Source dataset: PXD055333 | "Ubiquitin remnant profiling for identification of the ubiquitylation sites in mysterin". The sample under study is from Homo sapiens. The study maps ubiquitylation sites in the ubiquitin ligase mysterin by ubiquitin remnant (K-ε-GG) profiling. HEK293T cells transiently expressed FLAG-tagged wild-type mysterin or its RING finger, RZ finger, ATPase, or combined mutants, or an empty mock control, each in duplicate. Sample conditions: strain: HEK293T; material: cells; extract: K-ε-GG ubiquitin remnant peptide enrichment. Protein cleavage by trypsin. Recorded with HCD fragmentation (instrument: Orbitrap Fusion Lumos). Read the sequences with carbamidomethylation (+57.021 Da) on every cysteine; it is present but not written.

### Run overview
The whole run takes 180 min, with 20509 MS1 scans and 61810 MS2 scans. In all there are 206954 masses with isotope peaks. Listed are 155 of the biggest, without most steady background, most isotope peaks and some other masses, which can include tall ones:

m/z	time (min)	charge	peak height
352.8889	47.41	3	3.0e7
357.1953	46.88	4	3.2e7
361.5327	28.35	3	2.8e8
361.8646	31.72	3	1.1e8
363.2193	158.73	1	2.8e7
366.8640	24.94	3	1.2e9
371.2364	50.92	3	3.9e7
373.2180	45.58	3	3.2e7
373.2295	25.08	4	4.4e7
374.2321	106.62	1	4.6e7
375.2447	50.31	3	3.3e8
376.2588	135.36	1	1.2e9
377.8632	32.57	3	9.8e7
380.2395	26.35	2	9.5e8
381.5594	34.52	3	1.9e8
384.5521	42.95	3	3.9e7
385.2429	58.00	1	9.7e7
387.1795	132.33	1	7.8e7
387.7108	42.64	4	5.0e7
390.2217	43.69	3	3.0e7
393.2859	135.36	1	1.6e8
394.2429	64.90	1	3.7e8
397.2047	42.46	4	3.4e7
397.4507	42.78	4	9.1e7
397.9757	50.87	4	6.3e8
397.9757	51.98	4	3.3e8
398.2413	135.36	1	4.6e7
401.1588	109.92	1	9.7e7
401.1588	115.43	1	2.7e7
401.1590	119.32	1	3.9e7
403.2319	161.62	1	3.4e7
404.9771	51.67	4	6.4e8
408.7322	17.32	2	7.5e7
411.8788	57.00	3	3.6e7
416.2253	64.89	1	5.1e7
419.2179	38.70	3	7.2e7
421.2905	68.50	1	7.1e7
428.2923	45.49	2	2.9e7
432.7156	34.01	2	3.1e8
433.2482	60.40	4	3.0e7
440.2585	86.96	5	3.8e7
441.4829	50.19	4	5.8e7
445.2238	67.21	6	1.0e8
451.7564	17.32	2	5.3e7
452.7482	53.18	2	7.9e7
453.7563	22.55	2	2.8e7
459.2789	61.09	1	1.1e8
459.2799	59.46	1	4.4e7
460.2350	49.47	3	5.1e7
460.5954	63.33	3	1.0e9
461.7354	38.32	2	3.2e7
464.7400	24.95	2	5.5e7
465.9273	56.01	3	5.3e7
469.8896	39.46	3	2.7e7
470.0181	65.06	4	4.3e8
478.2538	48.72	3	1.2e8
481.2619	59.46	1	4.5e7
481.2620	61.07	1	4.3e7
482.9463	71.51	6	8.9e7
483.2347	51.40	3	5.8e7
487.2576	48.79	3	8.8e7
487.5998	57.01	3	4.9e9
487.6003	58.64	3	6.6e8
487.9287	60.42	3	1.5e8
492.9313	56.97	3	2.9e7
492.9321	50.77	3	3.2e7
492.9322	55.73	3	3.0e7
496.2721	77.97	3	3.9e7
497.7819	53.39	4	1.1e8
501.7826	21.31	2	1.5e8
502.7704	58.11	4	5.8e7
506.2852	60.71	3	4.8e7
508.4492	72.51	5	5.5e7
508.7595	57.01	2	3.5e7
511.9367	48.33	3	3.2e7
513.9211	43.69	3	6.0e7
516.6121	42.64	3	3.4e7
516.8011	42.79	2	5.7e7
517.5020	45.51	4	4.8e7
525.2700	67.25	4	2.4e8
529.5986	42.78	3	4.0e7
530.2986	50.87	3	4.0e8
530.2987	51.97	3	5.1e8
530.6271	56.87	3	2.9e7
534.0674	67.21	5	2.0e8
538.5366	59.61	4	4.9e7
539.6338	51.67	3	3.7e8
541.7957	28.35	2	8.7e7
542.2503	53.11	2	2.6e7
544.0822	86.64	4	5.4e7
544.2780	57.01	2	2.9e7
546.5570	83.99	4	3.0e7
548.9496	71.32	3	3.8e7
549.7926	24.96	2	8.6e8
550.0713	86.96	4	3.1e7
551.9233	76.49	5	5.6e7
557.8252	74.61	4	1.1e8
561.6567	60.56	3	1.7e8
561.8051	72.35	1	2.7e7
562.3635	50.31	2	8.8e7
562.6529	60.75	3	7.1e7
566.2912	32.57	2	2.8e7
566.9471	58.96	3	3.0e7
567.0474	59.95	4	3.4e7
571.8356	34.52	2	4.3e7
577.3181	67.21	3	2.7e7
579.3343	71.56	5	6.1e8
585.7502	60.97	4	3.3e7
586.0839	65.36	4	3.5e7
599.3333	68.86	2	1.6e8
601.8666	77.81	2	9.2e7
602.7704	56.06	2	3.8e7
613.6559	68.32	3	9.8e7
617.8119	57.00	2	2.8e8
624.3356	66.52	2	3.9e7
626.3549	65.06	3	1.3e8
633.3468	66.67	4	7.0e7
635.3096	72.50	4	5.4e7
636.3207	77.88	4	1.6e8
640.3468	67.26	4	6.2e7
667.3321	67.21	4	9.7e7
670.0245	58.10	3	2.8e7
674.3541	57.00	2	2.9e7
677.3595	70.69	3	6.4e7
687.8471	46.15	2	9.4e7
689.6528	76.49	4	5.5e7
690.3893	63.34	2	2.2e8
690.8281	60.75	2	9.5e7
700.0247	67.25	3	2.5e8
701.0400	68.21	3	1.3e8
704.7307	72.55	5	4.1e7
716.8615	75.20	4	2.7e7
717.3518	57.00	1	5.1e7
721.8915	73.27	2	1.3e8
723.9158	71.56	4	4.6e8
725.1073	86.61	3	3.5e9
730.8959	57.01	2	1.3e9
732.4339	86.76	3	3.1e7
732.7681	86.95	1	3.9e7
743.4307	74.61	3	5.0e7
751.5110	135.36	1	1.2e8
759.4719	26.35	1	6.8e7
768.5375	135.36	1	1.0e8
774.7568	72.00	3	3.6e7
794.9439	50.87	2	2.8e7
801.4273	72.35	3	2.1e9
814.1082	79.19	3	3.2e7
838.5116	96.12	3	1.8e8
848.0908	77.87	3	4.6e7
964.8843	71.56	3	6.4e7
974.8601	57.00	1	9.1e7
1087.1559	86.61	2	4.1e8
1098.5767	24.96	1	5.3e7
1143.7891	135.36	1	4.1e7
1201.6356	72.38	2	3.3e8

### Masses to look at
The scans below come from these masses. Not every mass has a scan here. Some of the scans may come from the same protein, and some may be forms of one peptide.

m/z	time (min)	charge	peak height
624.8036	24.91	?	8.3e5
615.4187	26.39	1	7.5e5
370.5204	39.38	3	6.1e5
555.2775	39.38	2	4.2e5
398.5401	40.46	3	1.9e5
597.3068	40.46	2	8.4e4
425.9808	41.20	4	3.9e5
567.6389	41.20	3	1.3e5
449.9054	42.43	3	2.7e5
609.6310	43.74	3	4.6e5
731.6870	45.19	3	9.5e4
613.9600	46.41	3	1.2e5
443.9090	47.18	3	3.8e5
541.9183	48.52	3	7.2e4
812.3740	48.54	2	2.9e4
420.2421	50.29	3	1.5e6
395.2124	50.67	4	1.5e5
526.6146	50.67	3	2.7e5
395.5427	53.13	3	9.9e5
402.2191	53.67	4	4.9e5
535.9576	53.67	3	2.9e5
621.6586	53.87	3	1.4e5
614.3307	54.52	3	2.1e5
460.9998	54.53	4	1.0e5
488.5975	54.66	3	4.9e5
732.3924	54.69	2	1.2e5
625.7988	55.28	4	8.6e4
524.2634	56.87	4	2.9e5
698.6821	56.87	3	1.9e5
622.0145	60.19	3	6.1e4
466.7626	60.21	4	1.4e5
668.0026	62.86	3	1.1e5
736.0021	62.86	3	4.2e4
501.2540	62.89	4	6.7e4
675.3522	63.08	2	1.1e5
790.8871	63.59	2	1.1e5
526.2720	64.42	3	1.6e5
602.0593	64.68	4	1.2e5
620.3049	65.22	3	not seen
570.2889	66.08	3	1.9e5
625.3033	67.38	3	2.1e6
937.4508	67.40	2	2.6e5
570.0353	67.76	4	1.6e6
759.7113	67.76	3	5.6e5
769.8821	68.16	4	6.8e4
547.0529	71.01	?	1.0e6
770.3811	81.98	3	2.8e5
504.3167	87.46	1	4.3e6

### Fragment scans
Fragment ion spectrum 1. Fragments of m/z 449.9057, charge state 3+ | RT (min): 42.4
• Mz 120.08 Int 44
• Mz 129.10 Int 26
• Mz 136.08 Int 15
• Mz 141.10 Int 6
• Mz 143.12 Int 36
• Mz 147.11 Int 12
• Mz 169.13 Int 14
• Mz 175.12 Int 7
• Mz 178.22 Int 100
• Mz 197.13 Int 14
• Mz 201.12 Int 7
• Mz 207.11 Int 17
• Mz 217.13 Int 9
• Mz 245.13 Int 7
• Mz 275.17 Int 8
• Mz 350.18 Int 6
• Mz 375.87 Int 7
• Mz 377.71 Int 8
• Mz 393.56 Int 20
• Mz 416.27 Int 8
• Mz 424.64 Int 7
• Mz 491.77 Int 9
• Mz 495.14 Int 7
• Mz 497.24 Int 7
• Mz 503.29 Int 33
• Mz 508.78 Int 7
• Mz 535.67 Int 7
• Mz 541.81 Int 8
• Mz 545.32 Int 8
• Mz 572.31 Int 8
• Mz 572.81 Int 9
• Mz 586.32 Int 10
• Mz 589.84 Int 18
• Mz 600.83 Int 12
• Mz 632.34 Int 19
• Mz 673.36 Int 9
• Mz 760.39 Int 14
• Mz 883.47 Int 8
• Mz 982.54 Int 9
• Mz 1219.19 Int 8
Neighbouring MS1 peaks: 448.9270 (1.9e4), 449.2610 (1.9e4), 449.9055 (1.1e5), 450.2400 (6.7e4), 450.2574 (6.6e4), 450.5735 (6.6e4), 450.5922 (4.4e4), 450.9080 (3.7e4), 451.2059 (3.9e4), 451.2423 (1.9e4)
Call: FPTK[+114.0429]QESQLR
Reliability: confident
Source protein: Serine/threonine-protein kinase D2 (PRKD2, Q9BZL6) (or a close relative)
Peaks accounted for:
y1 175.12
y3 416.27
y4 503.29
y5 632.34
y6 760.39
y9^2 600.83
b2 245.13
b5-17^2 350.18
a2 217.13
imm F 120.08

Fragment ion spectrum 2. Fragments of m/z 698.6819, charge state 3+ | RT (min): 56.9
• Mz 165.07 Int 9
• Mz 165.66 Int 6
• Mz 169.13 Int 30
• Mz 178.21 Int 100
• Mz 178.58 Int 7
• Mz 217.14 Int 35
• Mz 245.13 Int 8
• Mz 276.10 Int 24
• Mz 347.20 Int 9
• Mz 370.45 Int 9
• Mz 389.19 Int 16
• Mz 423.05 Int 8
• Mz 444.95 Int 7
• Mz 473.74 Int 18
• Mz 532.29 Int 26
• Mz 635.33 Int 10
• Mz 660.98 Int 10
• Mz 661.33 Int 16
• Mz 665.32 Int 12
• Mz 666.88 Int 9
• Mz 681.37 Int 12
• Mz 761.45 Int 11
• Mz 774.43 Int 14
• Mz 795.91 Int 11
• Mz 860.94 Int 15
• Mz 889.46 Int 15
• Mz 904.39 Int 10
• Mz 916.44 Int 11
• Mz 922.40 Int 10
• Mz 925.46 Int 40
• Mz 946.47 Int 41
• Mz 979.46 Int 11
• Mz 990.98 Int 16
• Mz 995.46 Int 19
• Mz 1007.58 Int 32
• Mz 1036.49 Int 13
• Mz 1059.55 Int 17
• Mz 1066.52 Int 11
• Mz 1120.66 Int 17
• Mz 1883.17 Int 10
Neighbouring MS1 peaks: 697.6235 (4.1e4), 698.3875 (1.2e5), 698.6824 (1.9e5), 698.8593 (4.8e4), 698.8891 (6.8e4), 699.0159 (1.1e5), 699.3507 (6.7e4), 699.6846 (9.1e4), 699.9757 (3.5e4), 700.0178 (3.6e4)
Call: LMEMSKDSLLGDK[+114.0429]GQTAR
Reliability: confident
Source protein: DNA replication licensing factor MCM7 (MCM7, P33993)
Peaks accounted for:
y3 347.20
y5 532.29
y6 774.43
y7 889.46
y8 946.47
y8^2 473.74
y9 1059.55
y15^2 860.94
y16^2 925.46
y17^2 990.98
b2 245.13
b8 922.40
b8-18 904.39
b16-17^2 916.44
a2 217.14

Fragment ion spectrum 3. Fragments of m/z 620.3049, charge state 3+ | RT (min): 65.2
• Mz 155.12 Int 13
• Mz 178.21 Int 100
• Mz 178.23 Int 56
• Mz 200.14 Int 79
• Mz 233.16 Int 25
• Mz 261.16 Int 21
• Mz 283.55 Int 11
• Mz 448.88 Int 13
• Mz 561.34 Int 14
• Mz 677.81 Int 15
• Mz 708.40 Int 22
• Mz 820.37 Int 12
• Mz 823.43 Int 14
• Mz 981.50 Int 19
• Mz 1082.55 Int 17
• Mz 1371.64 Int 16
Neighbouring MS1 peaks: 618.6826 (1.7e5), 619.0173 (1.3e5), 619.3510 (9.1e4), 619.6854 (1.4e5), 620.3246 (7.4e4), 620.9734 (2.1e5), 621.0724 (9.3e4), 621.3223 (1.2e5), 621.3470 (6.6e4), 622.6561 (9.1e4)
Call: NIFIECTGTDFTK[+114.0429]AK
Reliability: fairly confident
Other contenders: NIFIECTGTDFTKAK[+114.0429], doubtful
The site of the modification is ambiguous.
Source protein: Phenylalanine--tRNA ligase beta subunit (FARSB, Q9NSD9)
Peaks accounted for under the best match:
y4 561.34
y5 708.40
y6 823.43
y8 981.50
y9 1082.55
y11 1371.64
a2 200.14
int IF-28 233.16
int IF 261.16

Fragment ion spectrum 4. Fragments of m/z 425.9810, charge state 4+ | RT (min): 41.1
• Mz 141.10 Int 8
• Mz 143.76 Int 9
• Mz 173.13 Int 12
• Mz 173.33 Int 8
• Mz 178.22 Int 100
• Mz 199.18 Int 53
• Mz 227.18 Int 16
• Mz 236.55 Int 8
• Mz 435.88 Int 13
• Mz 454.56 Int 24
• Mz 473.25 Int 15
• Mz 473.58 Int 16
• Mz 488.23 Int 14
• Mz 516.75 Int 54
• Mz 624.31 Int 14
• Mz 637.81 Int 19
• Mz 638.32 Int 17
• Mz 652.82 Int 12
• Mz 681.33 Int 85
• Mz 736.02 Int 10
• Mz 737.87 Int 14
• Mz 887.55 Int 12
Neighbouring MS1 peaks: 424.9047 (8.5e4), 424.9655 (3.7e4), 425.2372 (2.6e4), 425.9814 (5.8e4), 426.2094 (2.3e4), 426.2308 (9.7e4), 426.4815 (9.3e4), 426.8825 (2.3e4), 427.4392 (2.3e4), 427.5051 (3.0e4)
Call: LLLSK[+114.0429]GHSCYRPR
Reliability: fairly confident
Source protein: Small ribosomal subunit protein eS6 (RPS6, P62753)
Peaks accounted for:
y7^2 488.23
y8^2 516.75
y9^2 637.81
y10^2 681.33
y10^3 454.56
y11^2 737.87
b2 227.18
a2 199.18

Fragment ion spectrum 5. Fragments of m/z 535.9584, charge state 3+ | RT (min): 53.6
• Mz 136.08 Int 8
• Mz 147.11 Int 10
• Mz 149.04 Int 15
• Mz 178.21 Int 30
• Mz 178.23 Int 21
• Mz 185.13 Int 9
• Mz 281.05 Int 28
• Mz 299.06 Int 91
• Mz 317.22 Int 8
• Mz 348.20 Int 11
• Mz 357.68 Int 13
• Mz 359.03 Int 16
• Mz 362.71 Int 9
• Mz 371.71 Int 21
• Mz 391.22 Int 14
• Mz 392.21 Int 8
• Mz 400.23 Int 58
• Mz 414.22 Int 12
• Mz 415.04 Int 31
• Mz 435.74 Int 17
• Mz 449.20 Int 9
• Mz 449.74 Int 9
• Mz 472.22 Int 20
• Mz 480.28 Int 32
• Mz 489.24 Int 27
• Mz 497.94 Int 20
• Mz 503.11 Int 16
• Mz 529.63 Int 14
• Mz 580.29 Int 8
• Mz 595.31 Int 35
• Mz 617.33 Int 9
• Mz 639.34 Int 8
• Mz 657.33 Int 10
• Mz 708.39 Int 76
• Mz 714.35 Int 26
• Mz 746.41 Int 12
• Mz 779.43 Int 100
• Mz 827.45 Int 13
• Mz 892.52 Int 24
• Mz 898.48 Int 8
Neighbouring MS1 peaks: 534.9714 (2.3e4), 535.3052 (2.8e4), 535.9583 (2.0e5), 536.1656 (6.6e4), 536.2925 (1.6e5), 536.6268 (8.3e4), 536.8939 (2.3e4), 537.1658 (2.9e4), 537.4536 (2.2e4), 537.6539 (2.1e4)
Call: ERGEK[+114.0429]LALDYGIK
Reliability: tentative
Other contenders: ERGEK[+114.0429]LAIDYGIK, tentative
The sequence fits with Ile and with Leu.
Source protein: Ras-related protein Rab-8A (RAB8A, P61006) (or a close relative)
Peaks accounted for under the best match:
y1 147.11
y3 317.22
y4 480.28
y5 595.31
y6 708.39
y7 779.43
y8 892.52
b4 472.22
b5 714.35
b5^2 357.68
b6^2 414.22
b7 898.48
b7^2 449.74
int LA 185.13
int LDYG 449.20
imm Y 136.08

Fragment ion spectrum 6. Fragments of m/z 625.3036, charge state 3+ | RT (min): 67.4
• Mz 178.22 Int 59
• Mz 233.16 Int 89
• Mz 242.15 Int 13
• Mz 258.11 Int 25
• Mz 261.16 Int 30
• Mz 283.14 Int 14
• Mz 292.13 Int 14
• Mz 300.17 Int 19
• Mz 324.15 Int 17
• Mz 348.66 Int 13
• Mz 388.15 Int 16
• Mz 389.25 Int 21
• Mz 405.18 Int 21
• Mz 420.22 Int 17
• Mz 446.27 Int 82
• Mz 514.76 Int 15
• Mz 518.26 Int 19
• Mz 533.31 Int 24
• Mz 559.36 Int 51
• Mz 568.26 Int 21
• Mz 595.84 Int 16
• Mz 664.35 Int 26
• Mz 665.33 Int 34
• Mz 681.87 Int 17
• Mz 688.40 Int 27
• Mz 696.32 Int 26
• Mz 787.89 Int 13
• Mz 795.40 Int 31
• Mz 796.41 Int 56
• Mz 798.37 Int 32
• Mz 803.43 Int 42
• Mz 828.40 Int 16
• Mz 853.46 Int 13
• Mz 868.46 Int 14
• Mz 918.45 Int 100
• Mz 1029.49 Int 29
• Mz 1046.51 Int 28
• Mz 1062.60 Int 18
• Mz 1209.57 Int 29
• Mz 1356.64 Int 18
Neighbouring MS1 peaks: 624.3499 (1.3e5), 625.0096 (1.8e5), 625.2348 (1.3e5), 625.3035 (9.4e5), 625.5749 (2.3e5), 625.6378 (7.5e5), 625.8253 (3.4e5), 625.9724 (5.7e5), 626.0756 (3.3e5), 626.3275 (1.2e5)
Call: FLQEFYQDDELGK[+114.0429]K
Reliability: confident
Source protein: DNA replication licensing factor MCM7 (MCM7, P33993)
Peaks accounted for:
y2 389.25
y3 446.27
y4 559.36
y5 688.40
y6 803.43
y7 918.45
y8 1046.51
y9 1209.57
y10 1356.64
b2 261.16
b4 518.26
b5 665.33
b6 828.40
y8-17 1029.49
y8-18^2 514.76
y12-18^2 798.37
a2 233.16
int LQ 242.15
int QE 258.11
int YQ 292.13
int GK[+114.0429] 300.17
int QEF 405.18

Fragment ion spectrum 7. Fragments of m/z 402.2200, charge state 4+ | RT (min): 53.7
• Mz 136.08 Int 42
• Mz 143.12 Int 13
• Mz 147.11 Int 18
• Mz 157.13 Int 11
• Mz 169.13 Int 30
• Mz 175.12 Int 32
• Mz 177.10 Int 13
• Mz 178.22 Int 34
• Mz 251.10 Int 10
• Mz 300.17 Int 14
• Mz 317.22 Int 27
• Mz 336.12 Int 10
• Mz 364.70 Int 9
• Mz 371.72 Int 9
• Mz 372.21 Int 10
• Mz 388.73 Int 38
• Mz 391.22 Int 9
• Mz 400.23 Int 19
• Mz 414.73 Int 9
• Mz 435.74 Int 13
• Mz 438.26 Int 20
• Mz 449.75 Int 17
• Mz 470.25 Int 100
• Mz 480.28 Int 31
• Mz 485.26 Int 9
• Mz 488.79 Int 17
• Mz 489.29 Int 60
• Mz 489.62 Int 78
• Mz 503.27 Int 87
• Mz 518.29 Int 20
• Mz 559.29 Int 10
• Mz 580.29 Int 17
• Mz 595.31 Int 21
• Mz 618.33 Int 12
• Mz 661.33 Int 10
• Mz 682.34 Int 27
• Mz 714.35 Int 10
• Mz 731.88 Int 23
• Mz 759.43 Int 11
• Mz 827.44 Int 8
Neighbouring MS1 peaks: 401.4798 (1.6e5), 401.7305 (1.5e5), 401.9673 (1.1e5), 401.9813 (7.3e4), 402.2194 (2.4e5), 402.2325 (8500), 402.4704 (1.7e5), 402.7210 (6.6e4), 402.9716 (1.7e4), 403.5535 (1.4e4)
Call: ERGEK[+114.0429]LALDYGIK
Reliability: tentative
Other contenders: ERGEK[+114.0429]LAIDYGIK, tentative
The sequence fits with Ile and with Leu.
Source protein: Ras-related protein Rab-8A (RAB8A, P61006) (or a close relative)
Peaks accounted for under the best match:
y1 147.11
y3 317.22
y4 480.28
y5 595.31
b5 714.35
b6 827.44
imm Y 136.08

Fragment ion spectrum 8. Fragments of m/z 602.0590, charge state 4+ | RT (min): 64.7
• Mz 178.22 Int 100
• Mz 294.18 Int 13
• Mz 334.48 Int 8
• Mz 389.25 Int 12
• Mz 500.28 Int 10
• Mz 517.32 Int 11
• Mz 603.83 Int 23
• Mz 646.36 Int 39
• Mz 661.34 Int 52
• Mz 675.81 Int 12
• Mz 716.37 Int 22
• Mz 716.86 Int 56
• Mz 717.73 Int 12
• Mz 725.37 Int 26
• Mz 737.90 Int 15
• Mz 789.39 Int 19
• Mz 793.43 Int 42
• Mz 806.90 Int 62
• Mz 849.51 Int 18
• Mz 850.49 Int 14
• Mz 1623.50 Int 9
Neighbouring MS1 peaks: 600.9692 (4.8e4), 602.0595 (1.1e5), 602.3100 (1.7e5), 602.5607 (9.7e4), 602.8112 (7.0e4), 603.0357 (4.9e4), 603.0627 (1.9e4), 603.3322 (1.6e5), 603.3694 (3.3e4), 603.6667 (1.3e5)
Call: KFLQEFYQDDELGKK[+114.0429]QFK
Reliability: tentative
Other contenders: KFLQEFYQDDELGK[+114.0429]KQFK, doubtful
The site of the modification is ambiguous.
Source protein: DNA replication licensing factor MCM7 (MCM7, P33993)
Peaks accounted for under the best match:
y2 294.18
y9^2 603.83
y10^2 661.34
y11^2 725.37
y12^2 806.90
b3 389.25
b4 517.32
b5 646.36
b6 793.43
y11-18^2 716.37
y11-17^2 716.86

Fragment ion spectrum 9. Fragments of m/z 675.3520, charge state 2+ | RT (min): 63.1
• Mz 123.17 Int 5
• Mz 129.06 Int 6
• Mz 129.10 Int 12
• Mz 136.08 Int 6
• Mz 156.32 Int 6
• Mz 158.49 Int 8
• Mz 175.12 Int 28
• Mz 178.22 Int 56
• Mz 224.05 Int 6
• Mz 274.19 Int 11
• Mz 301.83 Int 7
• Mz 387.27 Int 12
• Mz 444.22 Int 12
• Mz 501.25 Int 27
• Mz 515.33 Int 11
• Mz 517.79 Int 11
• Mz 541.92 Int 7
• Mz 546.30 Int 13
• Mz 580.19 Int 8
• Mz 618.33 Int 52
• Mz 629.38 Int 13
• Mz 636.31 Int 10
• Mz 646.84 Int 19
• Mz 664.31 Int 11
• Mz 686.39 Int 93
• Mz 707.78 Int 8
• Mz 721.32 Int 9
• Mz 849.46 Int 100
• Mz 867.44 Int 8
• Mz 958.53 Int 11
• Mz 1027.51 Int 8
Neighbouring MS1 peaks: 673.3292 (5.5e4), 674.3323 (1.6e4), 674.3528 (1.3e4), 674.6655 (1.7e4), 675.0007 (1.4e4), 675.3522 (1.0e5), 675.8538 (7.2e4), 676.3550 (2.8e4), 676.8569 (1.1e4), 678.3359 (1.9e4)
Call: [-17.0265]-QFK[+114.0429]YGNQLVR
Reliability: confident
Source protein: DNA replication licensing factor MCM7 (MCM7, P33993)
Peaks accounted for:
y1 175.12
y2 274.19
y3 387.27
y4 515.33
y5 629.38
y6 686.39
y7 849.46
y8^2 546.30
b3 501.25
b4 664.31
imm Y 136.08

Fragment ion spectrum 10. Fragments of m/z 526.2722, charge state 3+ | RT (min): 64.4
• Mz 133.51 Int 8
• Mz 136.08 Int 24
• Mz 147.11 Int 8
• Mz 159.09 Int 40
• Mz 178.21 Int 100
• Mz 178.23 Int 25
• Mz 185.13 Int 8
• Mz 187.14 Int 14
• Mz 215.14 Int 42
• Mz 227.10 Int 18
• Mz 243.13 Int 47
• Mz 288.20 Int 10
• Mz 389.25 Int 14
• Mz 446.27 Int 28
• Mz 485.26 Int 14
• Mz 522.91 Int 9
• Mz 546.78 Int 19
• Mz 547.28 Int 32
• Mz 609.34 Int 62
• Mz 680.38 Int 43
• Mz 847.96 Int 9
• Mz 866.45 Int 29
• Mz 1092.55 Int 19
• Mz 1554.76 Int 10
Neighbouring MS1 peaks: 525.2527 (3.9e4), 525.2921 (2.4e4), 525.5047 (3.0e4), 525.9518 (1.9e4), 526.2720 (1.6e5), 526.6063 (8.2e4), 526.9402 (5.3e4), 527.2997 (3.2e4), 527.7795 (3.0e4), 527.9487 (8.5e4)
Call: LEIEPEWAYGK[+114.0429]K
Reliability: confident
Source protein: Peptidyl-prolyl cis-trans isomerase FKBP3 (FKBP3, Q00688)
Peaks accounted for:
y1 147.11
y2 389.25
y3 446.27
y4 609.34
y5 680.38
y6 866.45
y8 1092.55
y8^2 546.78
b2 243.13
b4 485.26
a2 215.14
int EP 227.10
imm Y 136.08
imm W 159.09

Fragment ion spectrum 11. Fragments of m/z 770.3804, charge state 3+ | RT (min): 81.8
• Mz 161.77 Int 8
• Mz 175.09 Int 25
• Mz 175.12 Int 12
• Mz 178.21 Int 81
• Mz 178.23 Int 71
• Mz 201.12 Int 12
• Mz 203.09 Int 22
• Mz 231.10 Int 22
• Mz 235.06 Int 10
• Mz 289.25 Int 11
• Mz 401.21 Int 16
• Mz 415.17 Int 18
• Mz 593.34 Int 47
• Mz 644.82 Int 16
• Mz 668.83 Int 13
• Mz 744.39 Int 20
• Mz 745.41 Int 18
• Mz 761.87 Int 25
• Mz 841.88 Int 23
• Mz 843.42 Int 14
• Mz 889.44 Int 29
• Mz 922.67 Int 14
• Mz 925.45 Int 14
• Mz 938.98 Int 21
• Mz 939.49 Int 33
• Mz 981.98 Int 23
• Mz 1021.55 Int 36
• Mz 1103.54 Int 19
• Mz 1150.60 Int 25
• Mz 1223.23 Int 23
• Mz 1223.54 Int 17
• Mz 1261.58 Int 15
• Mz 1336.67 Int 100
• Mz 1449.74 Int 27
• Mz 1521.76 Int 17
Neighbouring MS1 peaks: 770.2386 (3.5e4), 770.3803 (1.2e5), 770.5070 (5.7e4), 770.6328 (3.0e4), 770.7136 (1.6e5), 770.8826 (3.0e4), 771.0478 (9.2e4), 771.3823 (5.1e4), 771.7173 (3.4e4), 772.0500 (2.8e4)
Call: MATEVAADALGEEWK[+114.0429]GYVVR
Reliability: fairly confident
Source protein: Small ribosomal subunit protein eS6 (RPS6, P62753)
Peaks accounted for:
y1 175.12
y5 593.34
y7 1021.55
y8 1150.60
y10 1336.67
y10^2 668.83
y11 1449.74
y15^2 889.44
y16^2 938.98
b2 203.09
b4-18 415.17
a2 175.09
int TE 231.10
y16^2+i 939.49

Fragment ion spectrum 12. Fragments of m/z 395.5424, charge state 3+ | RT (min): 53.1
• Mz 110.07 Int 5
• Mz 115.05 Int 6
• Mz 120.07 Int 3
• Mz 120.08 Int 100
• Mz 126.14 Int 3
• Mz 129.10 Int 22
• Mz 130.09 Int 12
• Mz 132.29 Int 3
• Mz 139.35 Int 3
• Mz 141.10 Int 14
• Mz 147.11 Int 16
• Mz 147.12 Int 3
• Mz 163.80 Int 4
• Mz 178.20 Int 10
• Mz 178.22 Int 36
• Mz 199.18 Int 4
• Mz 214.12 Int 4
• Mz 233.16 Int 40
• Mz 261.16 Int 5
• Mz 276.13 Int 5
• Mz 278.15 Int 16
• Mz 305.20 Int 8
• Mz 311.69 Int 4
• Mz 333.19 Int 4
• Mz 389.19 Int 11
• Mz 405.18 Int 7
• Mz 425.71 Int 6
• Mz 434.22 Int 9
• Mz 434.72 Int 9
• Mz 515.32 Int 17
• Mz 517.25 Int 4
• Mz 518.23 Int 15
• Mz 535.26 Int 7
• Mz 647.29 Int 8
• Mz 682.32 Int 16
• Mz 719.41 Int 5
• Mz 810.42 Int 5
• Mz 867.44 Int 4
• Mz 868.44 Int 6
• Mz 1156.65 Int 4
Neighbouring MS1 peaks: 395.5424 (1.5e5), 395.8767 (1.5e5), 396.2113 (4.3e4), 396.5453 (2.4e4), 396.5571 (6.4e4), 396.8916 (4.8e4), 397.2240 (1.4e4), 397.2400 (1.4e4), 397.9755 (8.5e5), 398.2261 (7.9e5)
Call: FIK[+114.0429]FQEMK
Reliability: confident
Source protein: DNA replication licensing factor MCM7 (MCM7, P33993)
Peaks accounted for:
y1 147.11
y2 278.15
y4 535.26
y5 682.32
b2 261.16
y1-18 129.10
y1-17 130.09
y3-18 389.19
y4-18 517.25
y4-17 518.23
a2 233.16
int FQ 276.13
int FQE 405.18
imm F 120.08

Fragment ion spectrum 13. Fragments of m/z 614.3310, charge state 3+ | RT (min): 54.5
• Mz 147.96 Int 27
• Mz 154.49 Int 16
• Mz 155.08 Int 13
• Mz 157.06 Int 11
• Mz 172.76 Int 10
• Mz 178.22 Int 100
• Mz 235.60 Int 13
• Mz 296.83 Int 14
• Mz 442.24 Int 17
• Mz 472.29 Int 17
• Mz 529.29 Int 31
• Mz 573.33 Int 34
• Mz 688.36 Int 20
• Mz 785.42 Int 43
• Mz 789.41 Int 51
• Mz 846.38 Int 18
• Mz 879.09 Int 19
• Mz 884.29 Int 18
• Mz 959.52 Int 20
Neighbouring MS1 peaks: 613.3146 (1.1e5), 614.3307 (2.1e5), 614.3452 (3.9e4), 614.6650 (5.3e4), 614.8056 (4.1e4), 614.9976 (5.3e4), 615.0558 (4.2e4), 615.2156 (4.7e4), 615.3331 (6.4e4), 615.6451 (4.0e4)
Call: KGEK[+114.0429]DIPGLTDTTVPR
Reliability: tentative
Other contenders: K[+114.0429]GEKDIPGLTDTTVPR, tentative
The site of the modification is ambiguous.
Source protein: Small ribosomal subunit protein eS6 (RPS6, P62753)
Peaks accounted for under the best match:
y4 472.29
y5 573.33
y6 688.36
y7 789.41
y9 959.52
b6 785.42

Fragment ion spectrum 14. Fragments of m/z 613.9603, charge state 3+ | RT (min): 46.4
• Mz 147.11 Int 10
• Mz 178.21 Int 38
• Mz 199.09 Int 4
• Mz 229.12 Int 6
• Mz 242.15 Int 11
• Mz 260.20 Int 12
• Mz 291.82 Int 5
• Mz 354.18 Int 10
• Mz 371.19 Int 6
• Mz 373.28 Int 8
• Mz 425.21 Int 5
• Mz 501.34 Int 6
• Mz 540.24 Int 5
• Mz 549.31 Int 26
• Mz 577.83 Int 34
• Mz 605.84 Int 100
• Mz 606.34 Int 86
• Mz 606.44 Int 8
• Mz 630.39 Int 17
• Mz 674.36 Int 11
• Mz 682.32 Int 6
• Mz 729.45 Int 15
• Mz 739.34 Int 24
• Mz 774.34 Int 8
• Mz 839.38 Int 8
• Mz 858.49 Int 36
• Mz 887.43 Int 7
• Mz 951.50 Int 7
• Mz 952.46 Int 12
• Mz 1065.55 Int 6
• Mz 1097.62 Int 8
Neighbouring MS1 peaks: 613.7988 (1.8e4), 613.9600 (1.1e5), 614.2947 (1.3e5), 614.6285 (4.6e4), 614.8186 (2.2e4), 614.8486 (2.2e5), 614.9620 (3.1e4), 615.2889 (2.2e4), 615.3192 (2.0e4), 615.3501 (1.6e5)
Call: LQELCSK[+114.0429]QGAADYSR
Reliability: fairly confident
Source protein: Methionine synthase reductase (MTRR, Q9UBK8)
Peaks accounted for:
y3 425.21
y4 540.24
y6 682.32
y7 739.34
b2 242.15
b3 371.19

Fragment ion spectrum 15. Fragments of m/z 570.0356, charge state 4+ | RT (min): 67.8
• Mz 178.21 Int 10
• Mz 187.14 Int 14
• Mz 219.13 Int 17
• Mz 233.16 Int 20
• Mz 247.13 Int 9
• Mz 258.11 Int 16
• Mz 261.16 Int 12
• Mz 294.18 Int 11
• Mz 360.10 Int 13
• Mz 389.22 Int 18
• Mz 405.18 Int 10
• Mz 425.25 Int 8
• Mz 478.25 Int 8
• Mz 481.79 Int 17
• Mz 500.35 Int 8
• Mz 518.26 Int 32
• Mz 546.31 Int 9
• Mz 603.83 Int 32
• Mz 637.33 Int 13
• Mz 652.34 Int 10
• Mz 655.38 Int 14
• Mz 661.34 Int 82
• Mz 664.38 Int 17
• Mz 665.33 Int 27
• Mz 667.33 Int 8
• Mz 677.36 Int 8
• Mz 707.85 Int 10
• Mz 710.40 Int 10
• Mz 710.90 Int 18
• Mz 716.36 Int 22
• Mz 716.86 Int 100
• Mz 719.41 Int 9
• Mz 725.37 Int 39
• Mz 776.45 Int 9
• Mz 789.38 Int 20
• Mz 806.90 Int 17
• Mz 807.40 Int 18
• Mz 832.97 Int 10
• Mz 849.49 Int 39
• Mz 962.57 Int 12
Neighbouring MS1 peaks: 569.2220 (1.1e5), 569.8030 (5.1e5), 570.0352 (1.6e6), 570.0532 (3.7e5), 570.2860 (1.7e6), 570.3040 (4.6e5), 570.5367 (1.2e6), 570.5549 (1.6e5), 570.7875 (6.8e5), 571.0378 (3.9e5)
Compared with scan 6, this peptide measures about 403.22 Da heavier. Recurring here: scan 6's b2, b4 and b5. Moved by the same mass: that scan's y3 to 849.49 (y6 here), y4 to 962.57 (y7 here).
Call: FLQEFYQDDELGKK[+114.0429]QFK
Reliability: fairly confident
Other contenders: FLQEFYQDDELGK[+114.0429]KQFK, doubtful
The site of the modification is ambiguous.
Source protein: DNA replication licensing factor MCM7 (MCM7, P33993)
Peaks accounted for under the best match:
y2 294.18
y4 664.38
y6 849.49
y6^2 425.25
y7 962.57
y7^2 481.79
y8^2 546.31
y9^2 603.83
y10^2 661.34
y11^2 725.37
y12^2 806.90
b2 261.16
b3 389.22
b4 518.26
b5 665.33
y10-18^2 652.34
y11-18^2 716.36
y11-17^2 716.86
a2 233.16
a5 637.33
int QE 258.11
int DDE 360.10
int QEF 405.18
y12^2+i 807.40

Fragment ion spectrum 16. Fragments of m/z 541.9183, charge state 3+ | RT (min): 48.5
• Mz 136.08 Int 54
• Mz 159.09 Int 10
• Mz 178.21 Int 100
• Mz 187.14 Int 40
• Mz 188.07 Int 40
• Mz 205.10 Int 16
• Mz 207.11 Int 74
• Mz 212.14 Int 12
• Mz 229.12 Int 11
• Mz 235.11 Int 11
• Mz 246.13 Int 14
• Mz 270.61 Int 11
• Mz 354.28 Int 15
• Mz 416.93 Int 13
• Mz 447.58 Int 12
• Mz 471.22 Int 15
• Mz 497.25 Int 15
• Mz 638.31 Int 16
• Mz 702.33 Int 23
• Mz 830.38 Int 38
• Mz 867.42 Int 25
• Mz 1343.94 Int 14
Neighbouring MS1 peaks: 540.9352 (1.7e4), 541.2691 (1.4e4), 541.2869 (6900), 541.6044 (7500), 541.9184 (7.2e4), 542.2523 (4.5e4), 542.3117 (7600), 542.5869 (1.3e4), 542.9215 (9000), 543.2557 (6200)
Call: AYDTTK[+114.0429]QRPDEW
Reliability: fairly confident
Source protein: Phospholipid-transporting ATPase IA (ATP8A1, Q9Y2Q0)
Peaks accounted for:
y1 205.10
y5 702.33
y6 830.38
b2 235.11
a2 207.11
int QRPD 497.25
imm Y 136.08
imm W 159.09

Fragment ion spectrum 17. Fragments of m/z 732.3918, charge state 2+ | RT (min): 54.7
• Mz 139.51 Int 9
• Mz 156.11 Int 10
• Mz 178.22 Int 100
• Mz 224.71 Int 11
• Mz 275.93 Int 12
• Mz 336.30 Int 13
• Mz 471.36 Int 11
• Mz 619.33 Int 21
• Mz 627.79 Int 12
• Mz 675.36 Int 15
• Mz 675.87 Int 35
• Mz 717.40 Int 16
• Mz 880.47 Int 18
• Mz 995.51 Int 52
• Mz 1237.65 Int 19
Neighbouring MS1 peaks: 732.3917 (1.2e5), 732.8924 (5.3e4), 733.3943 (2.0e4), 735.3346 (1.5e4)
Call: [+42.0106]-ALK[+114.0429]DYALEKEK
Reliability: confident
Source protein: DNA replication licensing factor MCM7 (MCM7, P33993)
Peaks accounted for:
y6 717.40
y7 880.47
y8 995.51
y9 1237.65
y9^2 619.33
y10^2 675.87

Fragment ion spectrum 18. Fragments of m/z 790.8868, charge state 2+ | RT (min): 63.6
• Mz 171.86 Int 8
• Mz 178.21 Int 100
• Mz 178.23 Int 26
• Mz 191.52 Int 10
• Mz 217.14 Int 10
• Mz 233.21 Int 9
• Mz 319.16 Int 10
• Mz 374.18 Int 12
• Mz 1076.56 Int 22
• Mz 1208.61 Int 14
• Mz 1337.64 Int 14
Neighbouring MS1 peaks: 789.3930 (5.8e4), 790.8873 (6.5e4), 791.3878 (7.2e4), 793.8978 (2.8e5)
Call: LMEMSK[+114.0429]DSLLGDK
Reliability: fairly confident
Source protein: DNA replication licensing factor MCM7 (MCM7, P33993)
Peaks accounted for:
y3 319.16
y9 1076.56
b3 374.18
a2 217.14

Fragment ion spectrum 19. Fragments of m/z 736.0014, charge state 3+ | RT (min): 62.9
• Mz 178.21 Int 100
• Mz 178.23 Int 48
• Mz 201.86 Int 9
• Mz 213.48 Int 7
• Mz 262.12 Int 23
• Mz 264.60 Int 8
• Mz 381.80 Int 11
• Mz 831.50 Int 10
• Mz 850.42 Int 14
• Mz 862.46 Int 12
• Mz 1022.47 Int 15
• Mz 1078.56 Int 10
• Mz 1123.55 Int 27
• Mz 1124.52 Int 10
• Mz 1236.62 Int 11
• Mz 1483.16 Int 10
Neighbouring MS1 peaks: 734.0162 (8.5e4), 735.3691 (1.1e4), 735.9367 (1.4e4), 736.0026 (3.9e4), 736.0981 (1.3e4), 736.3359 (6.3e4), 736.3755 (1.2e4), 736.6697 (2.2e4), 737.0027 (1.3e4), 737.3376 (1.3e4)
Call: FNVDGNYCLTCGSDK[+114.0429]TLK
Reliability: fairly confident
Source protein: WD repeat domain-containing protein 83 (WDR83, Q9BRX9)
Peaks accounted for:
y7 862.46
y8 1022.47
y9 1123.55
y10 1236.62
b2 262.12

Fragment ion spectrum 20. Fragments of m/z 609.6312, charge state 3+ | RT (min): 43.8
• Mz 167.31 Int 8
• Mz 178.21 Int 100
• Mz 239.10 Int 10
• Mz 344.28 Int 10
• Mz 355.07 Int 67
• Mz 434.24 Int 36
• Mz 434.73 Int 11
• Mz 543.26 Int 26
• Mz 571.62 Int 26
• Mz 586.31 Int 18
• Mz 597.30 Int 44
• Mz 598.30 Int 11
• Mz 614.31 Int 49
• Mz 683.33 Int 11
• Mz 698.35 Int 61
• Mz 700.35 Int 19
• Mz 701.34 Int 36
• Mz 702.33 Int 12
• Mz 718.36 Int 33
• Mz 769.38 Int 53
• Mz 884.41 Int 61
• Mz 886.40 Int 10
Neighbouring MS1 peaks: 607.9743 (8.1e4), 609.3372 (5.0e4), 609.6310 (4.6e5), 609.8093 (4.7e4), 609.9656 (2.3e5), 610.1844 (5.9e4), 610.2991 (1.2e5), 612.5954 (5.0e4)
Call: REAWASK[+114.0429]DATYTSAR
Reliability: confident
Source protein: DNA replication licensing factor MCM7 (MCM7, P33993)
Peaks accounted for:
y4 434.24
y5 597.30
y6 698.35
y7 769.38
y8 884.41
b4 543.26
b5 614.31
b6 701.34
y10-18^2 598.30
b6-18 683.33
a5 586.31

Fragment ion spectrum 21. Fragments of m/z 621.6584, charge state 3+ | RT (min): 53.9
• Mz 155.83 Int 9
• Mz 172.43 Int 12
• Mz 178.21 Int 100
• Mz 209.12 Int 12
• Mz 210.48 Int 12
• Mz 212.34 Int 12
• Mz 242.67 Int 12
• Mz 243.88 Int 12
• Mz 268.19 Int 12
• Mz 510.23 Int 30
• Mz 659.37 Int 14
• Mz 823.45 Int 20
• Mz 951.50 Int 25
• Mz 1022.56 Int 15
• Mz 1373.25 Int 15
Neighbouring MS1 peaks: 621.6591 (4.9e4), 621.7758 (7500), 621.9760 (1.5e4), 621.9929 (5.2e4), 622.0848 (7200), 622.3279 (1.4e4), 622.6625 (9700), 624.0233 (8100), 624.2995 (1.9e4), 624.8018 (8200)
Call: EQGNVK[+114.0429]AAGASDVVLYK
Reliability: tentative
Source protein: Phenylalanine--tRNA ligase beta subunit (FARSB, Q9NSD9), if the peptide is right
Peaks accounted for:
y7 823.45
y9 951.50
y10 1022.56
y12-18^2 659.37
b5-18 510.23

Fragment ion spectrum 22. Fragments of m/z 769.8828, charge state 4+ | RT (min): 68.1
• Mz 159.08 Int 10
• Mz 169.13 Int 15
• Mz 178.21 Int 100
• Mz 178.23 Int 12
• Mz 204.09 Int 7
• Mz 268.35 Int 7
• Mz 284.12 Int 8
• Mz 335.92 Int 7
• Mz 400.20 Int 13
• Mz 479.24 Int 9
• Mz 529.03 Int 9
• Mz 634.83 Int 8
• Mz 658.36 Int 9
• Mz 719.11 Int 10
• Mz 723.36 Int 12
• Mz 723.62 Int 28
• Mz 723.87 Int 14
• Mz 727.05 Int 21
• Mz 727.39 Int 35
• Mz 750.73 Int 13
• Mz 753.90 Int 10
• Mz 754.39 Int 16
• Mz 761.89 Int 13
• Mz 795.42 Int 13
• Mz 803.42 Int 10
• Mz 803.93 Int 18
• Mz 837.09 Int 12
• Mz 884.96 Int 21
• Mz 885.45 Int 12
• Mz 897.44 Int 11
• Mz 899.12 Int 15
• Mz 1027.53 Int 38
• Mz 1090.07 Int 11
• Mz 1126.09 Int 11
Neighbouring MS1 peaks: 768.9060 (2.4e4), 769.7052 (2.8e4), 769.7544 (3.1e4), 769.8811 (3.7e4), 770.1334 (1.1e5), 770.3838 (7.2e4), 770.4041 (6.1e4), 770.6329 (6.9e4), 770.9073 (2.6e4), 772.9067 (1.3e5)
Call: DAPVGEEEAPAK[+114.0429]YVQDNIQLHGQQVAR
Reliability: fairly confident
Source protein: Methionine synthase reductase (MTRR, Q9UBK8)
Peaks accounted for:
y6 658.36
y7 795.42
y13^2 753.90
y14^2 803.42
y15^2 884.96
y18^2 1090.07
y18^3 727.05
y19^3 750.73
b3 284.12
a2 159.08
y18^3+i 727.39
y13^2+i 754.39

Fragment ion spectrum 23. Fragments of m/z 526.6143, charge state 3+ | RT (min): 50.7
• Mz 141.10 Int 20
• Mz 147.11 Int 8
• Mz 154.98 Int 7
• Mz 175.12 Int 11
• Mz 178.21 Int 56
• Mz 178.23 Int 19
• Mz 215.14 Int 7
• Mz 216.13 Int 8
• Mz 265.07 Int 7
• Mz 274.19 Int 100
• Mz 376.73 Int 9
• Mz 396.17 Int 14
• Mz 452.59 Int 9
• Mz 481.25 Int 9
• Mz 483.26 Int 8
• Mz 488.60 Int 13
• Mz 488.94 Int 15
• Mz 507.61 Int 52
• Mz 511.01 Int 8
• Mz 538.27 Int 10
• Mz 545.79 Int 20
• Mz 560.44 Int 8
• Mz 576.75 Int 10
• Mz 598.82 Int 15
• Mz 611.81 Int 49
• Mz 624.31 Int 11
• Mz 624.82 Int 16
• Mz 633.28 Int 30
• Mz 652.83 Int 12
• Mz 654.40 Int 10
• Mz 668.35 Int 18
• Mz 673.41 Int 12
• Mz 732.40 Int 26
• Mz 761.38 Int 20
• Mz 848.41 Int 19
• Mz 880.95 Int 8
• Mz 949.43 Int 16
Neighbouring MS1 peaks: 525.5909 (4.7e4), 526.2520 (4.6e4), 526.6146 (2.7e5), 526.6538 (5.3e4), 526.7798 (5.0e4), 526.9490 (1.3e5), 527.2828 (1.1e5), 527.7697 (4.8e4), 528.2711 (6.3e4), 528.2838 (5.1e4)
Call: K[+114.0429]LFNLSKEDDVR
Reliability: confident
Source protein: Small ribosomal subunit protein eS6 (RPS6, P62753)
Peaks accounted for:
y1 175.12
y2 274.19
y5 633.28
y6 761.38
y7 848.41
y8^2 481.25
y10^2 611.81
y11^2 668.35
b10^2 652.83
int SK 216.13

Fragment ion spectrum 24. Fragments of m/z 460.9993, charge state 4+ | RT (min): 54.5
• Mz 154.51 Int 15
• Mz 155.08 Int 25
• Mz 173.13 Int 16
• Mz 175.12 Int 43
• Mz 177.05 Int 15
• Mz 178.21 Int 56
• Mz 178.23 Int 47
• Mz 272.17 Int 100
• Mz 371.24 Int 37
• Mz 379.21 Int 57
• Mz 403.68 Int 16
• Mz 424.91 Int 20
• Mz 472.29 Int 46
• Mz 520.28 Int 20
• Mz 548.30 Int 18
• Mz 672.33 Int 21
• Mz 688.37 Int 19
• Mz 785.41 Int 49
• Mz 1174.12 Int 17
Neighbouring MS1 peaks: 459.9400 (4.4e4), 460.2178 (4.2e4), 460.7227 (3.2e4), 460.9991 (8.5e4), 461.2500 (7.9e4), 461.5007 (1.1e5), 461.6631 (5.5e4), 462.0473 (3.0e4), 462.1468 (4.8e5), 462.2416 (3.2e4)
Call: KGEK[+114.0429]DIPGLTDTTVPR
Reliability: leaning
Other contenders: K[+114.0429]GEKDIPGLTDTTVPR, doubtful
The site of the modification is ambiguous.
Source protein: Small ribosomal subunit protein eS6 (RPS6, P62753)
Peaks accounted for under the best match:
y1 175.12
y2 272.17
y3 371.24
y4 472.29
y6 688.37
b5 672.33
b6 785.41
y10-17^2 520.28
int PG 155.08

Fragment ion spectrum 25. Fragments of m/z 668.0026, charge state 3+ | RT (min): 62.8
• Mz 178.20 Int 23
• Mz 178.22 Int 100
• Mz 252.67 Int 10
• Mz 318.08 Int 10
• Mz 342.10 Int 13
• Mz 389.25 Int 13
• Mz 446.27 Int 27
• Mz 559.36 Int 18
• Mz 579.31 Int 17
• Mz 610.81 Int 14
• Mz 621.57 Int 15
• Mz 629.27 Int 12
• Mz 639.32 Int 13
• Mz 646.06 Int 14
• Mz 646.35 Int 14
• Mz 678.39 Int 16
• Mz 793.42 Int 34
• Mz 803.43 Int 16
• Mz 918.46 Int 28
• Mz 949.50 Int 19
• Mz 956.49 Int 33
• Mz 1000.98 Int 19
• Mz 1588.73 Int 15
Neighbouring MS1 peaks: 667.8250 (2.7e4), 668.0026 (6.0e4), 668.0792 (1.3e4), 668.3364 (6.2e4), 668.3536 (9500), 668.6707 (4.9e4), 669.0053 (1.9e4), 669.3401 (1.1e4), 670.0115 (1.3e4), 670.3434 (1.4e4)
Against scan 6, the neutral mass is about 128.10 Da heavier. Shared peaks include that scan's y3, y4, y6 and y7. Moved by the same mass: that scan's b2 to 389.25 (b3 here), b4 to 646.35 (b5 here), b5 to 793.42 (b6 here), b6 to 956.49 (b7 here).
Call: KFLQEFYQDDELGK[+114.0429]K
Reliability: fairly confident
Source protein: DNA replication licensing factor MCM7 (MCM7, P33993)
Peaks accounted for:
y3 446.27
y4 559.36
y6 803.43
y7 918.46
b3 389.25
b5 646.35
b6 793.42
b7 956.49

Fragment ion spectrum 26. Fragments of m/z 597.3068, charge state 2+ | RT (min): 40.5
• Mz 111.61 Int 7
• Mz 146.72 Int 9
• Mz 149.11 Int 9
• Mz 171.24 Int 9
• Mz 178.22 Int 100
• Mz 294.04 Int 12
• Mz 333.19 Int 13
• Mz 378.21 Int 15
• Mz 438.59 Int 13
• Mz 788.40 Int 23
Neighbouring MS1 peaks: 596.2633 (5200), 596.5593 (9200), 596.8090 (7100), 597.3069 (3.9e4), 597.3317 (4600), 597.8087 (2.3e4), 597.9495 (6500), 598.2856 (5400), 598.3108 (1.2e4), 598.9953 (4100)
Call: K[+114.0429]YGNANVWK
Reliability: fairly confident
Source protein: Serine/threonine-protein phosphatase 2A catalytic subunit alpha isoform (PPP2CA, P67775) (or a close relative)
Peaks accounted for:
y2 333.19
y7 788.40
a2 378.21

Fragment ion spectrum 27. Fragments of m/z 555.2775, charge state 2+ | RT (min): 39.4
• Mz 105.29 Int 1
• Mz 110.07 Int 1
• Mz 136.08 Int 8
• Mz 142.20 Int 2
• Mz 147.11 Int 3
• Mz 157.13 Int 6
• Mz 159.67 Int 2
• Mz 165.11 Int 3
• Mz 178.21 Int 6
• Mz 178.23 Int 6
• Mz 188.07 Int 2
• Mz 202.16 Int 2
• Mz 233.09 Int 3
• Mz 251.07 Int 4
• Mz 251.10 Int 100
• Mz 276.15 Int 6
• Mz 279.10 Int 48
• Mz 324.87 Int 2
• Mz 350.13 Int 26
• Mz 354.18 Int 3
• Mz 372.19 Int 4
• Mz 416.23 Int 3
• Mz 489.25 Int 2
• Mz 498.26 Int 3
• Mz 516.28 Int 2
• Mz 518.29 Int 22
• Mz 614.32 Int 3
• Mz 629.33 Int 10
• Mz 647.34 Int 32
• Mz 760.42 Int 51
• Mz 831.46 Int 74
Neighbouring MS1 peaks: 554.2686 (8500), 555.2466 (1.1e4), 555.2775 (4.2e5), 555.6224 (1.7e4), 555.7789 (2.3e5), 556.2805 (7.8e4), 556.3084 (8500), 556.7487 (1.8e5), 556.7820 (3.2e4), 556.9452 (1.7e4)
Call: DYALEK[+114.0429]EK
Reliability: fairly confident
Source protein: DNA replication licensing factor MCM7 (MCM7, P33993)
Peaks accounted for:
y1 147.11
y2 276.15
y3 518.29
y4 647.34
y5 760.42
y6 831.46
y6^2 416.23
b2 279.10
b3 350.13
y4-18 629.33
y7-17^2 489.25
a2 251.10
int EK[+114.0429]-18 354.18
int EK[+114.0429] 372.19
int LEK[+114.0429]E 614.32
imm Y 136.08

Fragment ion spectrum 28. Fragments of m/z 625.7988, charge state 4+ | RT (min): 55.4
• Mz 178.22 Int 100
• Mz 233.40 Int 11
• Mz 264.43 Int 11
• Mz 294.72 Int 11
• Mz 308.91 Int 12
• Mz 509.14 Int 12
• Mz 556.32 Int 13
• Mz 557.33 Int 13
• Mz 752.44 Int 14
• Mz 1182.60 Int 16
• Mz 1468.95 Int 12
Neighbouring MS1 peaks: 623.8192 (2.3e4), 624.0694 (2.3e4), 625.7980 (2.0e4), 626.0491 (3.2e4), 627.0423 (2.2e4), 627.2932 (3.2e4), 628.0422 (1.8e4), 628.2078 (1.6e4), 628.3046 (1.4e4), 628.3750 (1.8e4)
Call: FQEM[+15.9949]K[+114.0429]MQEHSDQVPVGNIPR
Reliability: doubtful
Other contenders: FQEMK[+114.0429]M[+15.9949]QEHSDQVPVGNIPR, doubtful
The site of the modification is ambiguous.
Source protein: DNA replication licensing factor MCM7 (MCM7, P33993), if the peptide is right
Peaks accounted for under the best match:
y5 556.32
y7 752.44

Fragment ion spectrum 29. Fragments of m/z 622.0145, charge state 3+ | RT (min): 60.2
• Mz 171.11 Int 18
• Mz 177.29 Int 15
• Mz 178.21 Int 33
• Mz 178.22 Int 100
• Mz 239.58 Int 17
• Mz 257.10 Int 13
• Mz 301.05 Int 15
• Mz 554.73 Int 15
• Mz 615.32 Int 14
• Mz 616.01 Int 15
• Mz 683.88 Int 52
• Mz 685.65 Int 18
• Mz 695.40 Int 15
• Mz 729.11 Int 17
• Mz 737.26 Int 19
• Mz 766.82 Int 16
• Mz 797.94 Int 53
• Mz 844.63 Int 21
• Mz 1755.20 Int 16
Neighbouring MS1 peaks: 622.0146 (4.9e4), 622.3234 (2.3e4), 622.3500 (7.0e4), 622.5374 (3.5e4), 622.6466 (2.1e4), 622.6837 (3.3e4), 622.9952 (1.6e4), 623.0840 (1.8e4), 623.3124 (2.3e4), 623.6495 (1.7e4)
Call: LGVDISATK[+114.0429]AVHISNPK
Reliability: fairly confident
Source protein: Phenylalanine--tRNA ligase beta subunit (FARSB, Q9NSD9)
Peaks accounted for:
y6 695.40
y12^2 683.88
y14^2 797.94
b2 171.11
prec-18^3 616.01

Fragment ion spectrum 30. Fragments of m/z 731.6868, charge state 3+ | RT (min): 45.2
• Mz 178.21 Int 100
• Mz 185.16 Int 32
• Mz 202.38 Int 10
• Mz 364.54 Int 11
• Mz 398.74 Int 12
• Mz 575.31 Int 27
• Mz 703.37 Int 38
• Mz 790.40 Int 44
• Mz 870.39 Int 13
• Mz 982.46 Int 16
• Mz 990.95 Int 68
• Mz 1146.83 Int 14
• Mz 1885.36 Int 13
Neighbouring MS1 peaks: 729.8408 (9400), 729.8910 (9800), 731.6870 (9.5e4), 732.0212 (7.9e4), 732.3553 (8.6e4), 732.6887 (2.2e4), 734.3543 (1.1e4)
Call: IVK[+114.0429]MNKSEDDESGAGELTR
Reliability: tentative
Other contenders: IVKMNK[+114.0429]SEDDESGAGELTR, doubtful
The site of the modification is ambiguous.
Source protein: DNA replication licensing factor MCM7 (MCM7, P33993), if the peptide is right
Peaks accounted for under the best match:
y5 575.31
y7 703.37
y8 790.40
y17^2 990.95
a2 185.16

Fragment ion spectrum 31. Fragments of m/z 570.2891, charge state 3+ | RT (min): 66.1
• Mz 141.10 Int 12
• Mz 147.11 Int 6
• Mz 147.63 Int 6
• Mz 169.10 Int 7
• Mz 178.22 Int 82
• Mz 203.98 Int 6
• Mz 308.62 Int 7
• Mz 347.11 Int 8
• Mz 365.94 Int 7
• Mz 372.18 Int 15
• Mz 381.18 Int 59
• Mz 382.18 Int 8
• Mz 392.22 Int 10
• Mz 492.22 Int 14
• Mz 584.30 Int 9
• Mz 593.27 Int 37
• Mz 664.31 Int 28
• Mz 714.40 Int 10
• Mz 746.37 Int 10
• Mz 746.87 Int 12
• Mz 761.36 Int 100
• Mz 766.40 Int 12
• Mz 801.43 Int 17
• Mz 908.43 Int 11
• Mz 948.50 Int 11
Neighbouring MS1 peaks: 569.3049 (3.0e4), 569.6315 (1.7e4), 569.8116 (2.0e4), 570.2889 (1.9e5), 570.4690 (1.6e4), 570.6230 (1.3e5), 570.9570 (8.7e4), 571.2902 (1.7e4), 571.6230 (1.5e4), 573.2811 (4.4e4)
Call: MK[+114.0429]LNISFPATGCQK
Reliability: confident
Source protein: Small ribosomal subunit protein eS6 (RPS6, P62753)
Peaks accounted for:
y1 147.11
y4 492.22
y5 593.27
y6 664.31
y7 761.36
y7^2 381.18
y8 908.43
b5 714.40
b6 801.43
b7 948.50
y7-18^2 372.18
b6-18^2 392.22
int PA-28 141.10
int PA 169.10

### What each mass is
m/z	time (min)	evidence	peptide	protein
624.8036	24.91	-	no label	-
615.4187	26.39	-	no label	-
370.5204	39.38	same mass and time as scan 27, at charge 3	DYALEK[+114.0429]EK	MCM7
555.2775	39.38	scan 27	DYALEK[+114.0429]EK	MCM7
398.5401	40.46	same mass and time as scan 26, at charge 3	K[+114.0429]YGNANVWK	PPP2CA (or a close relative)
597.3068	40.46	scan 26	K[+114.0429]YGNANVWK	PPP2CA (or a close relative)
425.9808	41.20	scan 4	LLLSK[+114.0429]GHSCYRPR	RPS6
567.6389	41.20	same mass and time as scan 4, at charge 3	LLLSK[+114.0429]GHSCYRPR	RPS6
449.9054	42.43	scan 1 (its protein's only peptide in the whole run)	FPTK[+114.0429]QESQLR	PRKD2 (or a close relative) (rests on one peptide)
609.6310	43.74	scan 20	REAWASK[+114.0429]DATYTSAR	MCM7
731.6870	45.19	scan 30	IVK[+114.0429]MNKSEDDESGAGELTR (only a guess)	MCM7, if the peptide is right
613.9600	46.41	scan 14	LQELCSK[+114.0429]QGAADYSR	MTRR
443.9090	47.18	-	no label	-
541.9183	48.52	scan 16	AYDTTK[+114.0429]QRPDEW	ATP8A1
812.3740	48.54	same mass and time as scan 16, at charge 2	AYDTTK[+114.0429]QRPDEW	ATP8A1
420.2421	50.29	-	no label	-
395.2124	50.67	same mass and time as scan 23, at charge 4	K[+114.0429]LFNLSKEDDVR	RPS6
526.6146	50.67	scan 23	K[+114.0429]LFNLSKEDDVR	RPS6
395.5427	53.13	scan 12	FIK[+114.0429]FQEMK	MCM7
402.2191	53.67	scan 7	ERGEK[+114.0429]LALDYGIK (I or L uncertain)	RAB8A (or a close relative)
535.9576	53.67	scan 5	ERGEK[+114.0429]LALDYGIK (I or L uncertain)	RAB8A (or a close relative)
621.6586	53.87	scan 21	EQGNVK[+114.0429]AAGASDVVLYK (uncertain)	FARSB, if the peptide is right
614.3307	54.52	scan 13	KGEK[+114.0429]DIPGLTDTTVPR (site uncertain)	RPS6
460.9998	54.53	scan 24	KGEK[+114.0429]DIPGLTDTTVPR (site uncertain)	RPS6
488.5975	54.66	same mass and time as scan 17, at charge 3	[+42.0106]-ALK[+114.0429]DYALEKEK	MCM7
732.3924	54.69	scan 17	[+42.0106]-ALK[+114.0429]DYALEKEK	MCM7
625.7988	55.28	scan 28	FQEM[+15.9949]K[+114.0429]MQEHSDQVPVGNIPR (only a guess)	MCM7, if the peptide is right
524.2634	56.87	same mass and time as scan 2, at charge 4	LMEMSKDSLLGDK[+114.0429]GQTAR	MCM7
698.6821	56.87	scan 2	LMEMSKDSLLGDK[+114.0429]GQTAR	MCM7
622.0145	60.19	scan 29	LGVDISATK[+114.0429]AVHISNPK	FARSB
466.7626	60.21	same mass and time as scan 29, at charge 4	LGVDISATK[+114.0429]AVHISNPK	FARSB
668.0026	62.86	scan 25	KFLQEFYQDDELGK[+114.0429]K	MCM7
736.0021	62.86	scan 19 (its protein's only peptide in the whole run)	FNVDGNYCLTCGSDK[+114.0429]TLK	WDR83 (rests on one peptide)
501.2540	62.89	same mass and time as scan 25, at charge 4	KFLQEFYQDDELGK[+114.0429]K	MCM7
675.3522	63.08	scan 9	[-17.0265]-QFK[+114.0429]YGNQLVR	MCM7
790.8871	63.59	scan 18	LMEMSK[+114.0429]DSLLGDK	MCM7
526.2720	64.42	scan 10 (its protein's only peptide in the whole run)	LEIEPEWAYGK[+114.0429]K	FKBP3 (rests on one peptide)
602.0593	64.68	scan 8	KFLQEFYQDDELGKK[+114.0429]QFK (site uncertain)	MCM7
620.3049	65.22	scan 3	NIFIECTGTDFTK[+114.0429]AK (site uncertain)	FARSB
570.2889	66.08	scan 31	MK[+114.0429]LNISFPATGCQK	RPS6
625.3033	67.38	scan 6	FLQEFYQDDELGK[+114.0429]K	MCM7
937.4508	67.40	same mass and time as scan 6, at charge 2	FLQEFYQDDELGK[+114.0429]K	MCM7
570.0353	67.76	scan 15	FLQEFYQDDELGKK[+114.0429]QFK (site uncertain)	MCM7
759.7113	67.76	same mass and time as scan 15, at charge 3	FLQEFYQDDELGKK[+114.0429]QFK (site uncertain)	MCM7
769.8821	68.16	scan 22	DAPVGEEEAPAK[+114.0429]YVQDNIQLHGQQVAR	MTRR
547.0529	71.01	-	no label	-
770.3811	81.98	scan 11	MATEVAADALGEEWK[+114.0429]GYVVR	RPS6
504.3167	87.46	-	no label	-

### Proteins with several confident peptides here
- Scans 2, 6, 8, 9, 12, 15, 17, 18, 20, 25 and 27: 11 peptides of DNA replication licensing factor MCM7 (MCM7, P33993). These scans cover residues 2-12, 15-39, 229-236, 590-604 and 636-653 of its 719 residues. Scans 28 and 30 may belong here too.
- Scans 3 and 29: 2 peptides of Phenylalanine--tRNA ligase beta subunit (FARSB, Q9NSD9). These scans cover residues 250-264 and 427-443 of its 589 residues. Scan 21 may belong here too.
- Scans 4, 11, 13, 23, 24 and 31: 5 peptides of Small ribosomal subunit protein eS6 (RPS6, P62753). These scans cover residues 1-14, 32-51, 75-87, 116-131 and 143-154 of its 249 residues.
- Scans 14 and 22: 2 peptides of Methionine synthase reductase (MTRR, Q9UBK8). These scans cover residues 401-415 and 612-638 of its 698 residues.